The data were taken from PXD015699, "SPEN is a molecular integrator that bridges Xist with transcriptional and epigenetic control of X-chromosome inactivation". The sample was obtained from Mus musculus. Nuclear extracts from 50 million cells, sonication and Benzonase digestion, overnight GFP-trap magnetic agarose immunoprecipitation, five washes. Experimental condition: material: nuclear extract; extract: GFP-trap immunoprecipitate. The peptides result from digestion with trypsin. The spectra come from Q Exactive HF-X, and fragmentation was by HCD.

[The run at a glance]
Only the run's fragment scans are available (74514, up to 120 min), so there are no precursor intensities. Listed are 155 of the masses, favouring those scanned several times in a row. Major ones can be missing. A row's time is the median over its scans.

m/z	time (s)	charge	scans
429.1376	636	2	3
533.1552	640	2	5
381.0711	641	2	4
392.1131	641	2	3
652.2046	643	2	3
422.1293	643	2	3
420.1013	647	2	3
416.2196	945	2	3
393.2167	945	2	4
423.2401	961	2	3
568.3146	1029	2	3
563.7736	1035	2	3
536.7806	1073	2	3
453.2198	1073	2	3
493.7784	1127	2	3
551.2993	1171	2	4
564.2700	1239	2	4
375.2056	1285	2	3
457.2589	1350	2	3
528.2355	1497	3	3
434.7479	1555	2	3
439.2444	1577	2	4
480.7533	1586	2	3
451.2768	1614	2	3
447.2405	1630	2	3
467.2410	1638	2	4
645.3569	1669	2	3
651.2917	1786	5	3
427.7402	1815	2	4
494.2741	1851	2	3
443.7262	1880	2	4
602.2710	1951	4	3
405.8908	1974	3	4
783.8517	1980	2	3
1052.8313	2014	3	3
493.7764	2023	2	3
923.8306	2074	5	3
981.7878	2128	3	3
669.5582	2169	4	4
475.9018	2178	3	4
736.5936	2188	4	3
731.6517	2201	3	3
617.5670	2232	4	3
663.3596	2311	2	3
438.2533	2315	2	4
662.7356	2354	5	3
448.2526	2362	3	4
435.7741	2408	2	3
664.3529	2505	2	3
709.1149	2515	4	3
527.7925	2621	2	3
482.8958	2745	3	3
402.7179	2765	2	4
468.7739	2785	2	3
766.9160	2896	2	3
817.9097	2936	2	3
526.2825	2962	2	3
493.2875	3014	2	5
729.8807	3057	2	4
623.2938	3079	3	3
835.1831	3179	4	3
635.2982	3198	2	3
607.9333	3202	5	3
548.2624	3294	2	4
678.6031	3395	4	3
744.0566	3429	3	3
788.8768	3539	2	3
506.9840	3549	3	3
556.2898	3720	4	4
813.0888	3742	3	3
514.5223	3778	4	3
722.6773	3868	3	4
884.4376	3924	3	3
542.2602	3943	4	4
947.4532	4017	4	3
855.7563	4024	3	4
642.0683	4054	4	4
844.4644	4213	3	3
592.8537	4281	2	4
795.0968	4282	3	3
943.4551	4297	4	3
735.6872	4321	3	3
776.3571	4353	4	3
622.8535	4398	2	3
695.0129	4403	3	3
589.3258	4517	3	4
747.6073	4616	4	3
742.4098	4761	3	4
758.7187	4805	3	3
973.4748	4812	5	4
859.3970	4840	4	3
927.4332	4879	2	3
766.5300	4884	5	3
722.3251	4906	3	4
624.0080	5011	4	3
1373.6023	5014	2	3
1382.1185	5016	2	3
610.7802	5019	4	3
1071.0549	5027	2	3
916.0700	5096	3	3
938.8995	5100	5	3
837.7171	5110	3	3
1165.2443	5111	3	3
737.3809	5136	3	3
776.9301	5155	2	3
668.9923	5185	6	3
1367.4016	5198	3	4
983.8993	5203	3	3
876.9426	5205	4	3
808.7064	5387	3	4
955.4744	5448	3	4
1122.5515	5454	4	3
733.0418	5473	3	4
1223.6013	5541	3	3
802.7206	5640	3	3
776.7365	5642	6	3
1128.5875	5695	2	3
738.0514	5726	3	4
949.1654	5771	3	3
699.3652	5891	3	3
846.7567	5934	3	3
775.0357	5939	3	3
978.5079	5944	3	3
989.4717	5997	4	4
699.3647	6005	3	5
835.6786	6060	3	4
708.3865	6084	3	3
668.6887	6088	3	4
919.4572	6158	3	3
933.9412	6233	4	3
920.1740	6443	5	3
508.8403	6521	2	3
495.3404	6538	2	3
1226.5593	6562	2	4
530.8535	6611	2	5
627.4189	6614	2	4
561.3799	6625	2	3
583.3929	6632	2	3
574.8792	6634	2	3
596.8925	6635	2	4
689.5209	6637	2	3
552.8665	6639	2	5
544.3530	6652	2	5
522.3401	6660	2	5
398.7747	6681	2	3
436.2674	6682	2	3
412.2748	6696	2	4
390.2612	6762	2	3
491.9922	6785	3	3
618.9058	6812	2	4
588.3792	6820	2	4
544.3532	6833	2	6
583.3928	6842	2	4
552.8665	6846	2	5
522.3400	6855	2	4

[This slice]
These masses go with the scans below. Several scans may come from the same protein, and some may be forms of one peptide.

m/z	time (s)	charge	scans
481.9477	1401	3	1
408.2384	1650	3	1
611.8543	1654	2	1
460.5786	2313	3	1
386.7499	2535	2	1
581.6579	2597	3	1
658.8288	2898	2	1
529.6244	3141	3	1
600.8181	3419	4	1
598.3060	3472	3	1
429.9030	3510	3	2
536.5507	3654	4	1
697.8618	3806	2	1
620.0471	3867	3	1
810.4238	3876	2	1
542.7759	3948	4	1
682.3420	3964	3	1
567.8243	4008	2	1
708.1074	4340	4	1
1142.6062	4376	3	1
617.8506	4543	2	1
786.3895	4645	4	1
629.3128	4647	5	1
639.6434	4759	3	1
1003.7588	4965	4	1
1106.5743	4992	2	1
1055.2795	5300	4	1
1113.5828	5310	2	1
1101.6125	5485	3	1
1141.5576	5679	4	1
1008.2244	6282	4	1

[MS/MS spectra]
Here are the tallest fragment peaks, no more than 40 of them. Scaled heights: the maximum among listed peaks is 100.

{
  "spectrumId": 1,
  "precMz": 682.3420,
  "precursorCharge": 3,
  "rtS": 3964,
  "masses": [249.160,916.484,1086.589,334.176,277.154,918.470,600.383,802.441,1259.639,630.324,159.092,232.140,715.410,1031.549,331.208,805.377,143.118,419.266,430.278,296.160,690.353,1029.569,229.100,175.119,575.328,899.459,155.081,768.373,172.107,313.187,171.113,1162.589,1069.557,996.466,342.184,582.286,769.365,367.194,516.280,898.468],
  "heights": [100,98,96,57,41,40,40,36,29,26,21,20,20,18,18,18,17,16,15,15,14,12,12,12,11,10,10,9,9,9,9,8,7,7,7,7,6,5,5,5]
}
Identified fragments: 575.328 [y5], 690.353 [y6], 805.377 [y7], 918.470 [y8], 1031.549 [y9], 516.280 [y9 2+], 1162.589 [y10], 1259.639 [y11], 630.324 [y11 2+], 313.187 [b3], 296.160 [b3-NH3], 367.194 [b4-NH3], 582.286 [b6-H2O], 768.373 [b7-H2O], 996.466 [b9-H2O], 172.107 [a2], 342.184 [internal PMI], 159.092 [W immonium]
Assignment: QAIAESWPMILDDSNARK
Probability correct: 0.90
Alternatives: n/a
Another precursor seems to contribute: YLGINSDGLVVGR [z=2] - 175.119 [y1], 232.140 [y2], 277.154 [b2], 331.208 [y3], 334.176 [b3], 430.278 [y4], 600.383 [y6], 715.410 [y7], 802.441 [y8], 916.484 [y9], 1029.569 [y10], 1086.589 [y11]

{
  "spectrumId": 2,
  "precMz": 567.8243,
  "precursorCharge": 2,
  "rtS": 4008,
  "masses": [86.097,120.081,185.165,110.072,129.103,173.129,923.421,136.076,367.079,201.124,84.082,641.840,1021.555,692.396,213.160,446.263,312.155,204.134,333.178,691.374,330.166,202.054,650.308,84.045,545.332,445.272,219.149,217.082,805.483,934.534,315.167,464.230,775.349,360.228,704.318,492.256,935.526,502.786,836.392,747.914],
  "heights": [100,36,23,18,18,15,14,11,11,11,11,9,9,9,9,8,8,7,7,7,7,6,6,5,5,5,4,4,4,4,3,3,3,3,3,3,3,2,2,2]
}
Identified fragments: 204.134 [y2], 333.178 [y3], 446.263 [y4], 545.332 [y5], 692.396 [y6], 805.483 [y7], 934.534 [y8], 1021.555 [y9], 201.124 [b2], 330.166 [b3], 129.103 [y1-H2O], 315.167 [y3-H2O], 312.155 [b3-H2O], 173.129 [a2], 217.082 [internal SE], 360.228 [internal LFV], 84.045 [E-H2O immonium], 84.082 [K-NH3 immonium], 86.097 [L/I immonium], 120.081 [F immonium]
Assignment: ISELFVLEGK
Probability correct: 0.99
Alternatives: n/a
Another precursor seems to contribute: IVSWWMTGR [z=2] - 213.160 [b2], 464.230 [y4], 650.308 [y5], 836.392 [y6], 923.421 [y7]

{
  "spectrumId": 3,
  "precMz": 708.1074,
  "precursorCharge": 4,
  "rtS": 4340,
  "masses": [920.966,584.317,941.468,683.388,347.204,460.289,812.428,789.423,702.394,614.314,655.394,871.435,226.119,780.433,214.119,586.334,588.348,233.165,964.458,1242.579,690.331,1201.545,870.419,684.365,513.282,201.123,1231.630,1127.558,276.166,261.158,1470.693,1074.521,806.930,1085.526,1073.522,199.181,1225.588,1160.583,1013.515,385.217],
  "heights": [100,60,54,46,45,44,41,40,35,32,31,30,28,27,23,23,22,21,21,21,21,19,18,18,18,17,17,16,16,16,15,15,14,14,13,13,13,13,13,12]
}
Identified fragments: 276.166 [y2], 347.204 [y3], 460.289 [y4], 588.348 [y5], 702.394 [y6], 789.423 [y7], 1160.583 [y10], 1231.630 [y11], 385.217 [b3], 513.282 [b4], 584.317 [b5], 683.388 [b6], 812.428 [b7], 941.468 [b8], 1127.558 [b9], 1242.579 [b10], 1470.693 [b12], 964.458 [b16 2+], 655.394 [a6], 201.123 [internal LS]
Assignment: RIDQAVEEWDVEKAEELSNQLATR
Probability correct: 0.99
Alternatives: n/a

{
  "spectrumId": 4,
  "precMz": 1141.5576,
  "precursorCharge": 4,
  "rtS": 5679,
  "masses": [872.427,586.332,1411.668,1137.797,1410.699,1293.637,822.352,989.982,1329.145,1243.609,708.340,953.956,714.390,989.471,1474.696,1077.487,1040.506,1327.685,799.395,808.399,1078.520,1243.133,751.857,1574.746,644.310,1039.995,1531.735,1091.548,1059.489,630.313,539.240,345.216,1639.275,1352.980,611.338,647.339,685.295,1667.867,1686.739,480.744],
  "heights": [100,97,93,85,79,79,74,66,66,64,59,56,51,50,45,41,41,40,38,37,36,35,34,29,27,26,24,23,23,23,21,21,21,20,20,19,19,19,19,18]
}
Identified fragments: 345.216 [y3], 1293.637 [y22 2+], 1329.145 [y23 2+], 1410.699 [y24 2+], 1474.696 [y25 2+], 1574.746 [y27 2+], 685.295 [b5], 822.352 [b6], 1077.487 [b9], 539.240 [b9 2+], 644.310 [b11 2+], 708.340 [b12 2+], 751.857 [b13 2+], 808.399 [b14 2+], 872.427 [b15 2+], 953.956 [b16 2+], 989.471 [b17 2+], 1039.995 [b18 2+], 799.395 [b14-H2O 2+], 1040.506 [b18 2+ M+1]
Assignment: SDRYYHGPTPIQSLQYATSQDIINSFQSIRQEMEAYTPK
Probability correct: 0.90
Alternatives: n/a

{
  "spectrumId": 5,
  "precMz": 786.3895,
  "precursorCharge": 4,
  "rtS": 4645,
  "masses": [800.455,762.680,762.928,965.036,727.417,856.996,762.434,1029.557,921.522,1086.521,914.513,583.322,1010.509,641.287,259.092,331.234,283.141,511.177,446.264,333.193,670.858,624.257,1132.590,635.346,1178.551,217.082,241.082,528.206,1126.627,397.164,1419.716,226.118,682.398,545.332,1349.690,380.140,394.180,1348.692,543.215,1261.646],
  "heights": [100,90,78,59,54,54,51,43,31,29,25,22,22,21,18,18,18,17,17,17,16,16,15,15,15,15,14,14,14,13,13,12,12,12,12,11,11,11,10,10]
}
Identified fragments: 331.234 [y3], 446.264 [y4], 545.332 [y5], 682.398 [y6], 1126.627 [y10], 800.455 [y14 2+], 856.996 [y15 2+], 921.522 [y16 2+], 965.036 [y17 2+], 1029.557 [y18 2+], 397.164 [b3], 528.206 [b4], 641.287 [b5], 543.215 [b9 2+], 380.140 [b3-NH3], 511.177 [b4-NH3], 624.257 [b5-NH3], 1178.551 [b20-H2O 2+], 217.082 [internal ES], 241.082 [internal EE-H2O], 259.092 [internal EE]
Assignment: QMHMIGEEEESEIFGLRFPLSHVDALK
Probability correct: 0.99
Alternatives: n/a

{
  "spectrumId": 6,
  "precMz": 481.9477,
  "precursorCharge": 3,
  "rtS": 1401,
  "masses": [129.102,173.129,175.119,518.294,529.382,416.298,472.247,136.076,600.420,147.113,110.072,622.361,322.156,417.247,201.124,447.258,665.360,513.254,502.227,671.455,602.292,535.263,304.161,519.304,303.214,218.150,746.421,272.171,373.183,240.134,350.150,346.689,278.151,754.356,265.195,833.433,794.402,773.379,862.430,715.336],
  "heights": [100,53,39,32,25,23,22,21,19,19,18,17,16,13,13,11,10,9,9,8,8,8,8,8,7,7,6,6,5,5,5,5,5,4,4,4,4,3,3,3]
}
Identified fragments: 175.119 [y1], 303.214 [y2], 416.298 [y3], 529.382 [y4], 265.195 [y4 2+], 600.420 [y5], 671.455 [y6], 622.361 [y11 2+], 201.124 [b2], 773.379 [b7], 173.129 [a2]
Assignment: SIKENSNAAIIKR
Probability correct: 0.99
Alternatives: n/a

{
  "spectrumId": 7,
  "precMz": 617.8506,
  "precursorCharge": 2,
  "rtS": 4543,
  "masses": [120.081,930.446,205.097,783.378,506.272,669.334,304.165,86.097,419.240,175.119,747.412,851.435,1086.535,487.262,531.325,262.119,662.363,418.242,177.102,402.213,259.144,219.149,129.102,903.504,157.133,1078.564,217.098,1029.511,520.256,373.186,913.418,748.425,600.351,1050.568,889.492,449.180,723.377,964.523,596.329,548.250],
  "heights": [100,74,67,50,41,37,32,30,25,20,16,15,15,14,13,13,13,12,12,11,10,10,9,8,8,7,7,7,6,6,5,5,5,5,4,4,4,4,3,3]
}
Identified fragments: 175.119 [y1], 487.262 [y4], 600.351 [y5], 747.412 [y6], 903.504 [y8], 1050.568 [y9], 373.186 [y3-NH3], 157.133 [a2], 304.165 [internal FGV], 86.097 [L/I immonium], 120.081 [F immonium]
Assignment: ALFGVFIPSQR
Probability correct: 0.99
Alternatives: n/a

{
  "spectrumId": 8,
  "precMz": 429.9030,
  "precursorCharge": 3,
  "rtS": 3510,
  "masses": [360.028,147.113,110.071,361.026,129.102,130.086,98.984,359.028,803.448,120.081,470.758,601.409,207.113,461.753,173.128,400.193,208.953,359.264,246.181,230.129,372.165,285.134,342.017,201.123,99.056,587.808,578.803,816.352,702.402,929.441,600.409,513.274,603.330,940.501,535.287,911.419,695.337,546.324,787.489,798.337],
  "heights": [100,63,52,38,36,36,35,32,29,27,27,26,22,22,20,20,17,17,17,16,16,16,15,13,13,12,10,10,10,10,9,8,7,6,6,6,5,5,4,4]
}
Identified fragments: 147.113 [y1], 246.181 [y2], 359.264 [y3], 603.330 [y5], 702.402 [y6], 803.448 [y7], 940.501 [y8], 470.758 [y8 2+], 587.808 [y10 2+], 201.123 [b2], 929.441 [b8], 129.102 [y1-H2O], 130.086 [y1-NH3], 461.753 [y8-H2O 2+], 535.287 [y9-H2O 2+], 578.803 [y10-H2O 2+], 911.419 [b8-H2O], 173.128 [a2], 285.134 [internal FH], 372.165 [internal SFH], 110.071 [H immonium], 120.081 [F immonium]
Assignment: LSFHTVEDLVK
Probability correct: 0.99
Alternatives: n/a

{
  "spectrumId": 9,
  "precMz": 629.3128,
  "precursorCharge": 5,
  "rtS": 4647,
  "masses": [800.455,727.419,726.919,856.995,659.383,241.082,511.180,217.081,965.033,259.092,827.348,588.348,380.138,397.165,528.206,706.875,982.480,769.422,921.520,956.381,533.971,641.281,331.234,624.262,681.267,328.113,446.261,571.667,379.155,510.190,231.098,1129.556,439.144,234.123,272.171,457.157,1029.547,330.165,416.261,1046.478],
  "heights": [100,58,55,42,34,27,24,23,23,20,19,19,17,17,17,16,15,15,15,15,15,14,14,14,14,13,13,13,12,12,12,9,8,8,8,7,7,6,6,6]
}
The same neutral mass as scan 5, at another charge and at about the same time. Shared peaks include that scan's b4, y3, y4, y14 2+, y15 2+, y16 2+, y17 2+ and y18 2+.
Identified fragments: 331.234 [y3], 446.261 [y4], 769.422 [y7], 726.919 [y13 2+], 800.455 [y14 2+], 533.971 [y14 3+], 856.995 [y15 2+], 571.667 [y15 3+], 921.520 [y16 2+], 965.033 [y17 2+], 1029.547 [y18 2+], 397.165 [b3], 528.206 [b4], 827.348 [b7], 379.155 [b3-H2O], 380.138 [b3-NH3], 510.190 [b4-H2O], 511.180 [b4-NH3], 624.262 [b5-NH3], 217.081 [internal ES], 231.098 [internal EE-CO], 241.082 [internal EE-H2O], 259.092 [internal EE], 330.165 [internal SEI], 727.419 [y13 2+ M+1]
Assignment: QMHMIGEEEESEIFGLRFPLSHVDALK
Probability correct: 0.99
Alternatives: n/a
Another precursor seems to contribute: VLAEQPSAADFVAATLQR [z=3] - 416.261 [y3], 588.348 [y5], 659.383 [y6], 982.480 [b10], 1129.556 [b11]

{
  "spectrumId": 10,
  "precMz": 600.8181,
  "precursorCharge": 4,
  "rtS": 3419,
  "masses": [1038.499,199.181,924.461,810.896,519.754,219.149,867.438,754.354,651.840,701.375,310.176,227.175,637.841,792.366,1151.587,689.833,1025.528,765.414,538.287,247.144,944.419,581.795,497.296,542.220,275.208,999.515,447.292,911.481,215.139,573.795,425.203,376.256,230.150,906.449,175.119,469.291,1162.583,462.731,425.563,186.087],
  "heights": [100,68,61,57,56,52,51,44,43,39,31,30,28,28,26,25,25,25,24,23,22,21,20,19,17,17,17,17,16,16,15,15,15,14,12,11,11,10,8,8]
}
Identified fragments: 310.176 [y2], 425.203 [y3], 538.287 [y4], 765.414 [y6], 999.515 [y8], 651.840 [b12 2+], 701.375 [b13 2+]
Assignment: KPPAHVFHSGPFVYANILDYK
Probability correct: 0.90
Alternatives: n/a

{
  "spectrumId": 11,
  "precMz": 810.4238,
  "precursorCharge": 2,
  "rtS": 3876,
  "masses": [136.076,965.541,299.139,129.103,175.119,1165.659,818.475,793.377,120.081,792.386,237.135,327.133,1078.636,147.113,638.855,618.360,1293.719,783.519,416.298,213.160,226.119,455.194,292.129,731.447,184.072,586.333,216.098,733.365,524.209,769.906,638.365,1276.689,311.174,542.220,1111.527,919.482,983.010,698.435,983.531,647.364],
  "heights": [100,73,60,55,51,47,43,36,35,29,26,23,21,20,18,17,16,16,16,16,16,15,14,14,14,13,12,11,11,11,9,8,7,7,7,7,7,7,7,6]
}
Identified fragments: 175.119 [y1], 416.298 [y3], 618.360 [y5], 731.447 [y6], 818.475 [y7], 965.541 [y8], 1078.636 [y9], 1165.659 [y10], 1293.719 [y11], 647.364 [y11 2+], 327.133 [b2], 455.194 [b3], 542.220 [b4], 1276.689 [y11-NH3], 638.365 [y11-H2O 2+], 638.855 [y11-NH3 2+], 524.209 [b4-H2O], 299.139 [a2], 216.098 [internal QS], 292.129 [internal YQ], 120.081 [F immonium], 136.076 [Y immonium]
Assignment: YYQSLFSLSDLKR
Probability correct: 0.99
Alternatives: n/a

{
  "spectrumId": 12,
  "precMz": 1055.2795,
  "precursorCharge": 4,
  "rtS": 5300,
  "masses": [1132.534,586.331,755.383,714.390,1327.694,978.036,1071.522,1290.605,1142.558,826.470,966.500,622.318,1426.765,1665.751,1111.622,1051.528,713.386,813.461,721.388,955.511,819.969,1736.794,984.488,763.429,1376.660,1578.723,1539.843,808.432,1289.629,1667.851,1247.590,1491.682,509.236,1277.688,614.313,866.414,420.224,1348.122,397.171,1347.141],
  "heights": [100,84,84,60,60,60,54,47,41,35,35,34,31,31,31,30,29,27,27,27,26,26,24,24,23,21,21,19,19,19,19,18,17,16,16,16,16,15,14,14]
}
Identified fragments: 420.224 [y3], 755.383 [y6], 984.488 [y8], 1071.522 [y9], 1142.558 [y10], 1289.629 [y11], 1376.660 [y12], 1491.682 [y13], 1578.723 [y14], 1665.751 [y15], 1736.794 [y16], 1132.534 [y21 2+], 1290.605 [y24 2+], 1347.141 [y25 2+], 614.313 [b5], 713.386 [b6], 826.470 [b7], 955.511 [b8], 763.429 [b13 2+], 819.969 [b14 2+], 978.036 [b17 2+], 866.414 [y7-NH3]
Assignment: KDLQEVIELTKDLLSTQPSETLASSDSFASTQPTHSWK
Probability correct: 0.90
Alternatives: n/a

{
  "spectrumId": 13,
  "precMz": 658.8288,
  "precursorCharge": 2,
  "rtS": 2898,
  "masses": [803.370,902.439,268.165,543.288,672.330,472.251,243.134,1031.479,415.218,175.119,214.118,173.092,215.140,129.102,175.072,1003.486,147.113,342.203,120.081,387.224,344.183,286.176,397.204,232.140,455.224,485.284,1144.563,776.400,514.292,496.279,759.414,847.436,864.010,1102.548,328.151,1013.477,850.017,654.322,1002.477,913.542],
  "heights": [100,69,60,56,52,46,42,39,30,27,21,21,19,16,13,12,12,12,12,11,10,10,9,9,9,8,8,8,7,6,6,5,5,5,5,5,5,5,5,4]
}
Identified fragments: 175.119 [y1], 472.251 [y4], 543.288 [y5], 672.330 [y6], 803.370 [y7], 902.439 [y8], 1031.479 [y9], 1144.563 [y10], 173.092 [b2], 286.176 [b3], 415.218 [b4], 455.224 [y4-NH3], 654.322 [y6-H2O], 268.165 [b3-H2O], 397.204 [b4-H2O], 496.279 [b5-H2O], 387.224 [a4], 215.140 [internal TL], 243.134 [internal LE], 342.203 [internal LEV], 344.183 [internal TLE]
Assignment: ATLEVMEAPAER
Probability correct: 0.99
Alternatives: n/a

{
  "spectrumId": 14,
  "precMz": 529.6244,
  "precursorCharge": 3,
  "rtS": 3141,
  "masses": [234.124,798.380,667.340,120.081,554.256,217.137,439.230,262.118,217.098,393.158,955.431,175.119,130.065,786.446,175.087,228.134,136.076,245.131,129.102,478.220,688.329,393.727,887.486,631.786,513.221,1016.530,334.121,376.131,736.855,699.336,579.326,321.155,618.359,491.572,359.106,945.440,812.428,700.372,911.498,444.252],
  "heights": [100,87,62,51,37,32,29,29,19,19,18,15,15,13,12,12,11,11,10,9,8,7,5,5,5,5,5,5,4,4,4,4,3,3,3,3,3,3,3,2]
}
Identified fragments: 618.359 [y5], 786.446 [y7], 393.727 [y7 2+], 887.486 [y8], 444.252 [y8 2+], 1016.530 [y9], 245.131 [b2], 700.372 [b6], 129.102 [y1-H2O], 217.137 [a2]
Assignment: MLLNVETPADVTRK
Probability correct: 0.90
Alternatives: n/a
Another precursor seems to contribute: NFMIDTYR [z=2] - 175.119 [y1], 262.118 [b2], 393.158 [b3], 439.230 [y3], 554.256 [y4], 667.340 [y5], 798.380 [y6]

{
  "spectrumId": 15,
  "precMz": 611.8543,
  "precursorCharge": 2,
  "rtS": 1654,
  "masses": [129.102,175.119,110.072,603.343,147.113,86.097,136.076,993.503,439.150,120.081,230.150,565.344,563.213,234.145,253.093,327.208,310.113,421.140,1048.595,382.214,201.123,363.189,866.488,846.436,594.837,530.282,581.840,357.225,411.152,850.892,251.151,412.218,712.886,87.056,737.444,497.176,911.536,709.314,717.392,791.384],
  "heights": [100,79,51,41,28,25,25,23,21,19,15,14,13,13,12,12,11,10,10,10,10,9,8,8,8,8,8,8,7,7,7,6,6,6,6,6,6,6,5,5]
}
Identified fragments: 175.119 [y1], 737.444 [y6], 866.488 [y7], 201.123 [b2], 357.225 [b3], 911.536 [b8], 1048.595 [b9], 603.343 [precursor-NH3 2+], 86.097 [L/I immonium], 87.056 [N immonium], 110.072 [H immonium]
Assignment: SLREIVVNHR
Probability correct: 0.99
Alternatives: n/a

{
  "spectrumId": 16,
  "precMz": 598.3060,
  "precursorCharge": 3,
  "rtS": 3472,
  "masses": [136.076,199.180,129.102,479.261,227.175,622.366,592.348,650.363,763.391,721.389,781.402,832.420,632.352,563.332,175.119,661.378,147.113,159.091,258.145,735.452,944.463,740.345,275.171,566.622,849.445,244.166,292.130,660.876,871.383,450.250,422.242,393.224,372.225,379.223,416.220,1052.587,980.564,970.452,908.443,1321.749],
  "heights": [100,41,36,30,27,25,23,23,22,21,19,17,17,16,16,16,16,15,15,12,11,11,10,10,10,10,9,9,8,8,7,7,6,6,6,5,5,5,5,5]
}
Identified fragments: 147.113 [y1], 275.171 [y2], 422.242 [y3], 479.261 [y4], 592.348 [y5], 721.389 [y6], 849.445 [y7], 393.224 [b4], 450.250 [b5], 563.332 [b6], 650.363 [b7], 781.402 [b8], 944.463 [b9], 129.102 [y1-H2O], 258.145 [y2-NH3], 832.420 [y7-NH3], 416.220 [y7-H2O 2+], 632.352 [b7-H2O], 763.391 [b8-H2O], 622.366 [a7], 292.130 [internal YQ], 136.076 [Y immonium]
Assignment: AAIHGLSMYQEIGFQK
Probability correct: 0.99
Alternatives: n/a

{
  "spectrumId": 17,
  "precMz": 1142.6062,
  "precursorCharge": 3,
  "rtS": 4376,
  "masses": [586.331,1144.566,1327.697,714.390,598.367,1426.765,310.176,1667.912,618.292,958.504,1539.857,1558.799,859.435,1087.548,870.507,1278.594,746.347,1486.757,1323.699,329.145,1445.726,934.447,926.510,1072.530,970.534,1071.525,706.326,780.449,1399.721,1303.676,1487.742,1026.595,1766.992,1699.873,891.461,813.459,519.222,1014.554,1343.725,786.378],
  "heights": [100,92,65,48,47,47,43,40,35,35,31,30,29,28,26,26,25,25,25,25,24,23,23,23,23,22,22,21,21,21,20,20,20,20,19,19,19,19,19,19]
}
Identified fragments: 310.176 [y2], 1399.721 [y12], 1486.757 [y13], 329.145 [b3], 970.534 [b17 2+]
Assignment: DNVILSDIRKPPAHVFHSGPFVYANILDYK
Probability correct: 0.60
Alternatives: n/a

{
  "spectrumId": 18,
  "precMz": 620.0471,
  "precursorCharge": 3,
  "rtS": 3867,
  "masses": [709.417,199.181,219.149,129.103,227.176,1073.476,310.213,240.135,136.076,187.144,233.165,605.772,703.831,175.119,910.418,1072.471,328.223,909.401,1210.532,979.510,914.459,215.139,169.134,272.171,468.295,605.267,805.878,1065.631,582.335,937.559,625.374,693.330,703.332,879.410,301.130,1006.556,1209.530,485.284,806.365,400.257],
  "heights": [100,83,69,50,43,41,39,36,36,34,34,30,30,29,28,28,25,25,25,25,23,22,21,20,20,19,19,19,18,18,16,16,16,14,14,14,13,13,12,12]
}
Identified fragments: 175.119 [y1], 272.171 [y2], 468.295 [y4], 582.335 [y5], 937.559 [y8], 625.374 [y11 2+], 709.417 [y13 2+], 227.176 [b2], 328.223 [b3], 310.213 [b3-H2O], 199.181 [a2], 240.135 [internal PAA]
Assignment: IITIPAALQQVKNPVPR
Probability correct: 0.99
Alternatives: n/a

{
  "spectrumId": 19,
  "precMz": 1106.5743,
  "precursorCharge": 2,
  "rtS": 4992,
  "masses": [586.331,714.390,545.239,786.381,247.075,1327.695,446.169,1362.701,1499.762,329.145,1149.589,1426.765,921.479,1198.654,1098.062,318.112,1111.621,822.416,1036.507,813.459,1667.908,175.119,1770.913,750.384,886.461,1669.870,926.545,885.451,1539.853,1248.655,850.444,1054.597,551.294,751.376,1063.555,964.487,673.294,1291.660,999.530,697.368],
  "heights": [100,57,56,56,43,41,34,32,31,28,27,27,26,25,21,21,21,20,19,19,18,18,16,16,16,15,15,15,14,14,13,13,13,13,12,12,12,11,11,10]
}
Identified fragments: 175.119 [y1], 551.294 [y4], 751.376 [y6], 822.416 [y7], 921.479 [y8], 1036.507 [y9], 1149.589 [y10], 1248.655 [y11], 1362.701 [y12], 1499.762 [y13], 750.384 [y13 2+], 1669.870 [y15], 1770.913 [y16], 999.530 [y18 2+], 329.145 [b3], 850.444 [b8], 964.487 [b9], 1063.555 [b10], 1291.660 [b12], 1098.062 [precursor-NH3 2+]
Assignment: DVNITGLHNVLDVAAEYNVR
Probability correct: 0.99
Alternatives: n/a

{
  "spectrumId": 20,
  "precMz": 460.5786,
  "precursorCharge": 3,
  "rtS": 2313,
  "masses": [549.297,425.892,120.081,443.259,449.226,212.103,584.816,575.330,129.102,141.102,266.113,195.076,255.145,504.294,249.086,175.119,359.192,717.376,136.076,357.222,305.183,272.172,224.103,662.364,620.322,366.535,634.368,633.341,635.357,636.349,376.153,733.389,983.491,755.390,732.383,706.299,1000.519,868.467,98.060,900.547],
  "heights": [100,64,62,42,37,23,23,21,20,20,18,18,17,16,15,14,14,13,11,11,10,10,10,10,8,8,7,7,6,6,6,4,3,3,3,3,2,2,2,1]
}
Identified fragments: 175.119 [y1], 272.172 [y2], 443.259 [y7 2+], 549.297 [y9 2+], 366.535 [y9 3+], 584.816 [y10 2+], 633.341 [y11 2+], 212.103 [b2], 195.076 [b2-NH3], 266.113 [b3-NH3], 255.145 [a3]
Assignment: NPAPDLCIQRPR
Probability correct: 0.99
Alternatives: n/a

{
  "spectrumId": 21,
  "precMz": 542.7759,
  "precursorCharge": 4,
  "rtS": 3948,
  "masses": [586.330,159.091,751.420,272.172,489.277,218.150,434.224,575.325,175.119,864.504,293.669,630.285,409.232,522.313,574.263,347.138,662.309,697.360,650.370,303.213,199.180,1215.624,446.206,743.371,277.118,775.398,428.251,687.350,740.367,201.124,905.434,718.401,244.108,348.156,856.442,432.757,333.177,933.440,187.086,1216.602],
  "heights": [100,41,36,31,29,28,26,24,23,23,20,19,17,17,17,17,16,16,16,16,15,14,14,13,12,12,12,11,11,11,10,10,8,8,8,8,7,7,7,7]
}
Identified fragments: 175.119 [y1], 303.213 [y2], 662.309 [y5], 775.398 [y6], 1215.624 [y10], 697.360 [b12 2+], 933.440 [b16 2+], 159.091 [W immonium]
Assignment: TGWLINMHPTEILDEDKR
Probability correct: 0.90
Alternatives: n/a

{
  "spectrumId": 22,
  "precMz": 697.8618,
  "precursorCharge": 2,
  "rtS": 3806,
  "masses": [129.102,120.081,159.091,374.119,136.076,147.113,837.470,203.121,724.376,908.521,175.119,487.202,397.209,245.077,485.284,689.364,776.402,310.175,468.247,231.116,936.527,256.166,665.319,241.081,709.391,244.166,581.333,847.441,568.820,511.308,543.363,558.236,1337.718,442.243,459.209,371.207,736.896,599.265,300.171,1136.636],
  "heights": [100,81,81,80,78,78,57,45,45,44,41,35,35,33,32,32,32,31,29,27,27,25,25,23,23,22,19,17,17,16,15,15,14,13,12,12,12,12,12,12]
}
Identified fragments: 147.113 [y1], 310.175 [y2], 397.209 [y3], 468.247 [y4], 581.333 [y5], 709.391 [y6], 837.470 [y7], 908.521 [y8], 511.308 [y9 2+], 1136.636 [y10], 568.820 [y10 2+], 374.119 [b3], 487.202 [b4], 558.236 [b5], 129.102 [y1-H2O], 241.081 [b2-H2O], 459.209 [a4], 245.077 [internal ED], 136.076 [Y immonium]
Assignment: (ac)-SEDLAKQLASYK
Probability correct: 0.99
Alternatives: n/a
Another precursor seems to contribute: AALWALQGGTSVVIANGTHPK [z=3] - 244.166 [y2], 256.166 [b3], 442.243 [b4], 724.376 [y7], 936.527 [y9], 1337.718 [y14]

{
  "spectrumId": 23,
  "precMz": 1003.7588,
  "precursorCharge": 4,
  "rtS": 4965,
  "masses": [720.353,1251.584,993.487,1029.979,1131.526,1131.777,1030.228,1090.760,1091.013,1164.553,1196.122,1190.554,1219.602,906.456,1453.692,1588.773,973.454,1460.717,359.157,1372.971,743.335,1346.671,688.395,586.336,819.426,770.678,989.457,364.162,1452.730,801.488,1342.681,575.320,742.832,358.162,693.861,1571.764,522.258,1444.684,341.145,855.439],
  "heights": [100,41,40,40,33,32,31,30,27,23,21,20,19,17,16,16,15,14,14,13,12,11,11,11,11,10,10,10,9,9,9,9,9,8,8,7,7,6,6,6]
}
Identified fragments: 720.353 [y7], 819.426 [y8], 906.456 [y9], 993.487 [y10], 693.861 [b13 2+], 1342.681 [b25 2+], 1452.730 [b27 2+], 1588.773 [y30-H2O 2+], 358.162 [internal LED]
Assignment: TMVSLGVKNPMLDLTSLEDKPLDEGYGISSVPSTSNSK at M+2
Probability correct: 0.60
Alternatives: n/a

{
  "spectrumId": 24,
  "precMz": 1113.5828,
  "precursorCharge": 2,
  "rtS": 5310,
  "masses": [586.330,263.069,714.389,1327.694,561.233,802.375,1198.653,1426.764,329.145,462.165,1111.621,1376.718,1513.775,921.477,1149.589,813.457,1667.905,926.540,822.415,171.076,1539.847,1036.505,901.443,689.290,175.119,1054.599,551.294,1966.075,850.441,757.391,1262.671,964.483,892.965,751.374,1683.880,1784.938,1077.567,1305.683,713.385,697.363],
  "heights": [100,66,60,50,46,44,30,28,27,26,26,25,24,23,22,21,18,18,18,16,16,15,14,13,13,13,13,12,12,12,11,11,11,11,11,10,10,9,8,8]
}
Identified fragments: none
Assignment: no reliable match

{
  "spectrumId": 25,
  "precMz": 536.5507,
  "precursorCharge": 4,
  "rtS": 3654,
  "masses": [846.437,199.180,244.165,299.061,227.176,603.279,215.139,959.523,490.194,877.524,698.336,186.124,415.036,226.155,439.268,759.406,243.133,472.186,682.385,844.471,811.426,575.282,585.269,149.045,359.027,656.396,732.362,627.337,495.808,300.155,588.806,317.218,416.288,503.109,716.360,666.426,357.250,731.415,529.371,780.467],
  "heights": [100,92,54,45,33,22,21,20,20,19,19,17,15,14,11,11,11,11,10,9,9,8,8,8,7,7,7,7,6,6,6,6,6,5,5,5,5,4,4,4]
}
Identified fragments: 317.218 [y3], 416.288 [y4], 529.371 [y5], 666.426 [y6], 780.467 [y7], 877.524 [y8], 439.268 [y8 2+], 495.808 [y9 2+], 844.471 [y15 2+], 243.133 [b2], 215.139 [a2]
Assignment: LENVPKEDLDLPNHLVGLK
Probability correct: 0.99
Alternatives: n/a
Another precursor seems to contribute: ILSCGELIPK [z=2] - 227.176 [b2], 244.165 [y2], 357.250 [y3], 603.279 [b6], 656.396 [y6], 716.360 [b7], 759.406 [y7], 846.437 [y8], 959.523 [y9]

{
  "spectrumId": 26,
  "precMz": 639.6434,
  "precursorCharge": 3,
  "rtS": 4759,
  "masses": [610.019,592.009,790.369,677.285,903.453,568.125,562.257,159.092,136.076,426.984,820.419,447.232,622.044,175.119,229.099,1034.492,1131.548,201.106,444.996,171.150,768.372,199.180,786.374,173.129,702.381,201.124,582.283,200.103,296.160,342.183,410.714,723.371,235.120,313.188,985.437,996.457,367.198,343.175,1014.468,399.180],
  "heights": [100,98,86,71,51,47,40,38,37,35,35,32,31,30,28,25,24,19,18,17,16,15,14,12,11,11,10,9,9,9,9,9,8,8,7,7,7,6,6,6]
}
Against scan 1, this peptide measures about 128.10 Da lighter. Recurring here: scan 1's b3. Moved by the same mass: scan 1's y5 to 447.232 (y4 here), y6 to 562.257 (y5 here), y7 to 677.285 (y6 here), y8 to 790.369 (y7 here), y9 to 903.453 (y8 here).
Identified fragments: 175.119 [y1], 447.232 [y4], 562.257 [y5], 677.285 [y6], 790.369 [y7], 903.453 [y8], 1034.492 [y9], 1131.548 [y10], 200.103 [b2], 313.188 [b3], 786.374 [b7], 1014.468 [b9], 343.175 [y3-NH3], 296.160 [b3-NH3], 367.198 [b4-NH3], 582.283 [b6-H2O], 768.372 [b7-H2O], 996.457 [b9-H2O], 201.106 [internal PM-CO], 229.099 [internal PM], 342.183 [internal PMI], 159.092 [W immonium]
Assignment: QAIAESWPMILDDSNAR
Probability correct: 0.99
Alternatives: n/a

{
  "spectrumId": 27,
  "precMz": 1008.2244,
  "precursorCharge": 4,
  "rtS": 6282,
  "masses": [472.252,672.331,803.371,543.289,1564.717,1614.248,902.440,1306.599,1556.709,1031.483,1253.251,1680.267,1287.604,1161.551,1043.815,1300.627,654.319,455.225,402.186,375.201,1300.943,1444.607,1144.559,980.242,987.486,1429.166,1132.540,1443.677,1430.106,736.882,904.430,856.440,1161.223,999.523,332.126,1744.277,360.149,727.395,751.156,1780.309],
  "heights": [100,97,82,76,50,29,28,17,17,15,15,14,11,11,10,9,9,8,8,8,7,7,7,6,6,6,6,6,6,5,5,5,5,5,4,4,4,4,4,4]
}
Identified fragments: none
Assignment: no confident match

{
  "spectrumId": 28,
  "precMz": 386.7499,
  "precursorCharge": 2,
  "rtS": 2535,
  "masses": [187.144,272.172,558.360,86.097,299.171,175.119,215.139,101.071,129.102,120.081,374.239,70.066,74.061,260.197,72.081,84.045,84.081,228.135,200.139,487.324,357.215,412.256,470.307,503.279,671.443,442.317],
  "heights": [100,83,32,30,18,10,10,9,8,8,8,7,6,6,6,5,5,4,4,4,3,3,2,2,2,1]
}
Identified fragments: 260.197 [y2], 374.239 [y3], 487.324 [y4], 558.360 [y5], 671.443 [y6], 215.139 [b2], 129.102 [y1-H2O], 357.215 [y3-NH3], 74.061 [a1], 187.144 [a2], 200.139 [internal LN-CO], 228.135 [internal LN], 299.171 [internal ALN], 412.256 [internal IALN], 84.081 [K-NH3 immonium], 86.097 [L/I immonium]
Assignment: TIALNLK
Probability correct: 0.99
Alternatives: n/a

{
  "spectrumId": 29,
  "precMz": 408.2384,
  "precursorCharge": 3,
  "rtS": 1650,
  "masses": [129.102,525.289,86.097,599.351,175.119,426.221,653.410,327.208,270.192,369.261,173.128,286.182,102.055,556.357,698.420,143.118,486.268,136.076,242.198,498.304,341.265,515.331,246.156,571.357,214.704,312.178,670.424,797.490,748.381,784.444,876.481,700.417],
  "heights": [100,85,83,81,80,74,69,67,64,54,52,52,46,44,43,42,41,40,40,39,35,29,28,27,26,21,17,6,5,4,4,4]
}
Identified fragments: 175.119 [y1], 312.178 [y2], 426.221 [y3], 525.289 [y4], 486.268 [b4], 599.351 [b5], 698.420 [b6], 797.490 [b7], 173.128 [a2], 571.357 [a5], 670.424 [a6], 86.097 [L/I immonium], 102.055 [E immonium]
Assignment: SLREIVVNHR
Probability correct: 0.99
Alternatives: n/a
Another precursor seems to contribute: RIVEQDTMPPKGVR [z=4] - 270.192 [b2], 369.261 [b3], 498.304 [b4], 556.357 [y5], 653.410 [y6]

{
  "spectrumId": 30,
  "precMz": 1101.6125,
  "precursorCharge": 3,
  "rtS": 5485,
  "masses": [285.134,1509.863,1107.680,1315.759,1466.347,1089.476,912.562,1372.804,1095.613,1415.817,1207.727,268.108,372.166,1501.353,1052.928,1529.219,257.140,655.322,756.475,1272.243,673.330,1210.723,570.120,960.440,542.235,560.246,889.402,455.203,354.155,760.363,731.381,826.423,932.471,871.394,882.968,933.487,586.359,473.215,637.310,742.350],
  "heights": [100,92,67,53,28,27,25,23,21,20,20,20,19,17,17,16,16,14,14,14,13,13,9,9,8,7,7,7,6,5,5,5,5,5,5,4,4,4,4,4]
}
Identified fragments: 586.359 [y5], 756.475 [y7], 912.562 [y9], 1210.723 [y12], 1107.680 [y22 2+], 1207.727 [y24 2+], 1272.243 [y25 2+], 1315.759 [y26 2+], 1415.817 [y28 2+], 1466.347 [y29 2+], 1509.863 [y30 2+], 285.134 [b2], 372.166 [b3], 473.215 [b4], 560.246 [b5], 673.330 [b6], 760.363 [b7], 889.402 [b8], 960.440 [b9], 1089.476 [b10], 826.423 [b15 2+], 882.968 [b16 2+], 933.487 [b17 2+], 1501.353 [y30-NH3 2+], 354.155 [b3-H2O], 455.203 [b4-H2O], 542.235 [b5-H2O], 655.322 [b6-H2O], 742.350 [b7-H2O], 871.394 [b8-H2O], 257.140 [a2], 1095.613 [precursor-H2O 3+]
Assignment: FHSTSISEAEPPRVLITGGLGQLGVGLANLLR
Probability correct: 0.99
Alternatives: n/a

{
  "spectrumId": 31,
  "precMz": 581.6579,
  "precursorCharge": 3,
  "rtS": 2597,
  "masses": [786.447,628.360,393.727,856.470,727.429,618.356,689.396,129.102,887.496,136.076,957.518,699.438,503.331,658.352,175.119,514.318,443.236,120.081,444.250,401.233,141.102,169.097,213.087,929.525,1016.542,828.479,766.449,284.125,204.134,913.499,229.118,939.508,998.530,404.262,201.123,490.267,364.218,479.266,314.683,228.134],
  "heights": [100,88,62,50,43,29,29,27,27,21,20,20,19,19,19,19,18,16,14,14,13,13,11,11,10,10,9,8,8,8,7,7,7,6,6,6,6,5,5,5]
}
Relative to scan 14, this peptide measures about 156.10 Da heavier. Shared peaks include scan 14's y5, y7, y7 2+, y8, y8 2+ and y9. Shifted by that mass: scan 14's b2 to 401.233 (b3 here), b6 to 856.470 (b7 here).
Identified fragments: 404.262 [y3], 503.331 [y4], 618.356 [y5], 689.396 [y6], 786.447 [y7], 393.727 [y7 2+], 887.496 [y8], 444.250 [y8 2+], 1016.542 [y9], 401.233 [b3], 201.123 [b3 2+], 514.318 [b4], 628.360 [b5], 314.683 [b5 2+], 727.429 [b6], 364.218 [b6 2+], 856.470 [b7], 957.518 [b8], 479.266 [b8 2+], 129.102 [y1-H2O], 998.530 [y9-H2O], 939.508 [b8-H2O], 699.438 [a6], 828.479 [a7], 929.525 [a8], 141.102 [internal PA-CO], 169.097 [internal PA], 228.134 [internal LN], 229.118 [internal VE], 284.125 [internal PAD]
Assignment: RMLLNVETPADVTRK
Probability correct: 0.99
Alternatives: n/a

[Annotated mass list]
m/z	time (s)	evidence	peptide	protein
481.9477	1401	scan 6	SIKENSNAAIIKR	Gtf2h1
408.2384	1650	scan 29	SLREIVVNHR	Tdh
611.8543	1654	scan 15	SLREIVVNHR	Tdh
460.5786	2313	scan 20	NPAPDLCIQRPR	Tdh
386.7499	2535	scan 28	TIALNLK	Gtf2h1 (or a close relative)
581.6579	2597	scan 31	RMLLNVETPADVTRK	Riox2
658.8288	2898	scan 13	ATLEVMEAPAER	Tdh
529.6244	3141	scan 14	MLLNVETPADVTRK	Riox2
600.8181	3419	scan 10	KPPAHVFHSGPFVYANILDYK	Tdh
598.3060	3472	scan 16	AAIHGLSMYQEIGFQK	Pole
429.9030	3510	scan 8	LSFHTVEDLVK	Pole
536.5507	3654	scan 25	LENVPKEDLDLPNHLVGLK	Pole
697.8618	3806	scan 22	(ac)-SEDLAKQLASYK	Smndc1
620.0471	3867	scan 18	IITIPAALQQVKNPVPR	Pole
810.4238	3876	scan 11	YYQSLFSLSDLKR	Riox2
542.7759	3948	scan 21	TGWLINMHPTEILDEDKR	Pole
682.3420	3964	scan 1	QAIAESWPMILDDSNARK	Tdh
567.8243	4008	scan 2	ISELFVLEGK	Pole
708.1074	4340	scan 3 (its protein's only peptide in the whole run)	RIDQAVEEWDVEKAEELSNQLATR	Fam204a (rests on one peptide)
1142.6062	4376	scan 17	DNVILSDIRKPPAHVFHSGPFVYANILDYK (uncertain)	Tdh, if the peptide is right
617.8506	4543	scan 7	ALFGVFIPSQR	Pole
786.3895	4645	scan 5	QMHMIGEEEESEIFGLRFPLSHVDALK	Riox2
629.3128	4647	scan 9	QMHMIGEEEESEIFGLRFPLSHVDALK	Riox2
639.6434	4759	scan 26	QAIAESWPMILDDSNAR	Tdh
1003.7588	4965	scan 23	TMVSLGVKNPMLDLTSLEDKPLDEGYGISSVPSTSNSK at M+2 (uncertain)	a variant or close relative of Gtf2h1, if the peptide is right
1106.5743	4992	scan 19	DVNITGLHNVLDVAAEYNVR	Tdh
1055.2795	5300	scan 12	KDLQEVIELTKDLLSTQPSETLASSDSFASTQPTHSWK	Smndc1
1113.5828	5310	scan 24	no label	-
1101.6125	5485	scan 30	FHSTSISEAEPPRVLITGGLGQLGVGLANLLR	Tdh
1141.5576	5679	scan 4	SDRYYHGPTPIQSLQYATSQDIINSFQSIRQEMEAYTPK	Gtf2h1
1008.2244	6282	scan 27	no label	-

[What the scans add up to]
- Scans 1, 10, 13, 15, 19, 20, 26, 29 and 30: 8 peptides of L-threonine 3-dehydrogenase, mitochondrial (Tdh, Q8K3F7). These scans cover residues 45-76, 91-121, 145-164, 181-192, 274-285 and 325-342 of its 373 residues. Scan 17 may belong here too.
- Scans 2, 7, 8, 16, 18, 21 and 25: 7 peptides of DNA polymerase epsilon catalytic subunit A (Pole, Q9WVF7). These scans cover residues 60-77, 131-149, 155-165, 376-391, 1144-1160, 1183-1192 and 1497-1507 of its 2283 residues.
- Scans 4, 6 and 28: 3 peptides of General transcription factor IIH subunit 1 (Gtf2h1, Q9DBA9). These scans cover residues 293-305, 370-376 and 378-416 of its 547 residues. 1 of the peptides could also come from a close relative. Scan 23 may belong here too.
- Scans 5, 9, 11, 14 and 31: 4 peptides of Ribosomal oxygenase 2 (Riox2, Q8CD15). These scans cover residues 76-88, 293-307 and 402-428 of its 465 residues.
- Scans 12 and 22: 2 peptides of Survival of motor neuron-related-splicing factor 30 (Smndc1, Q8BGT7). These scans cover residues 2-13 and 37-74 of its 238 residues.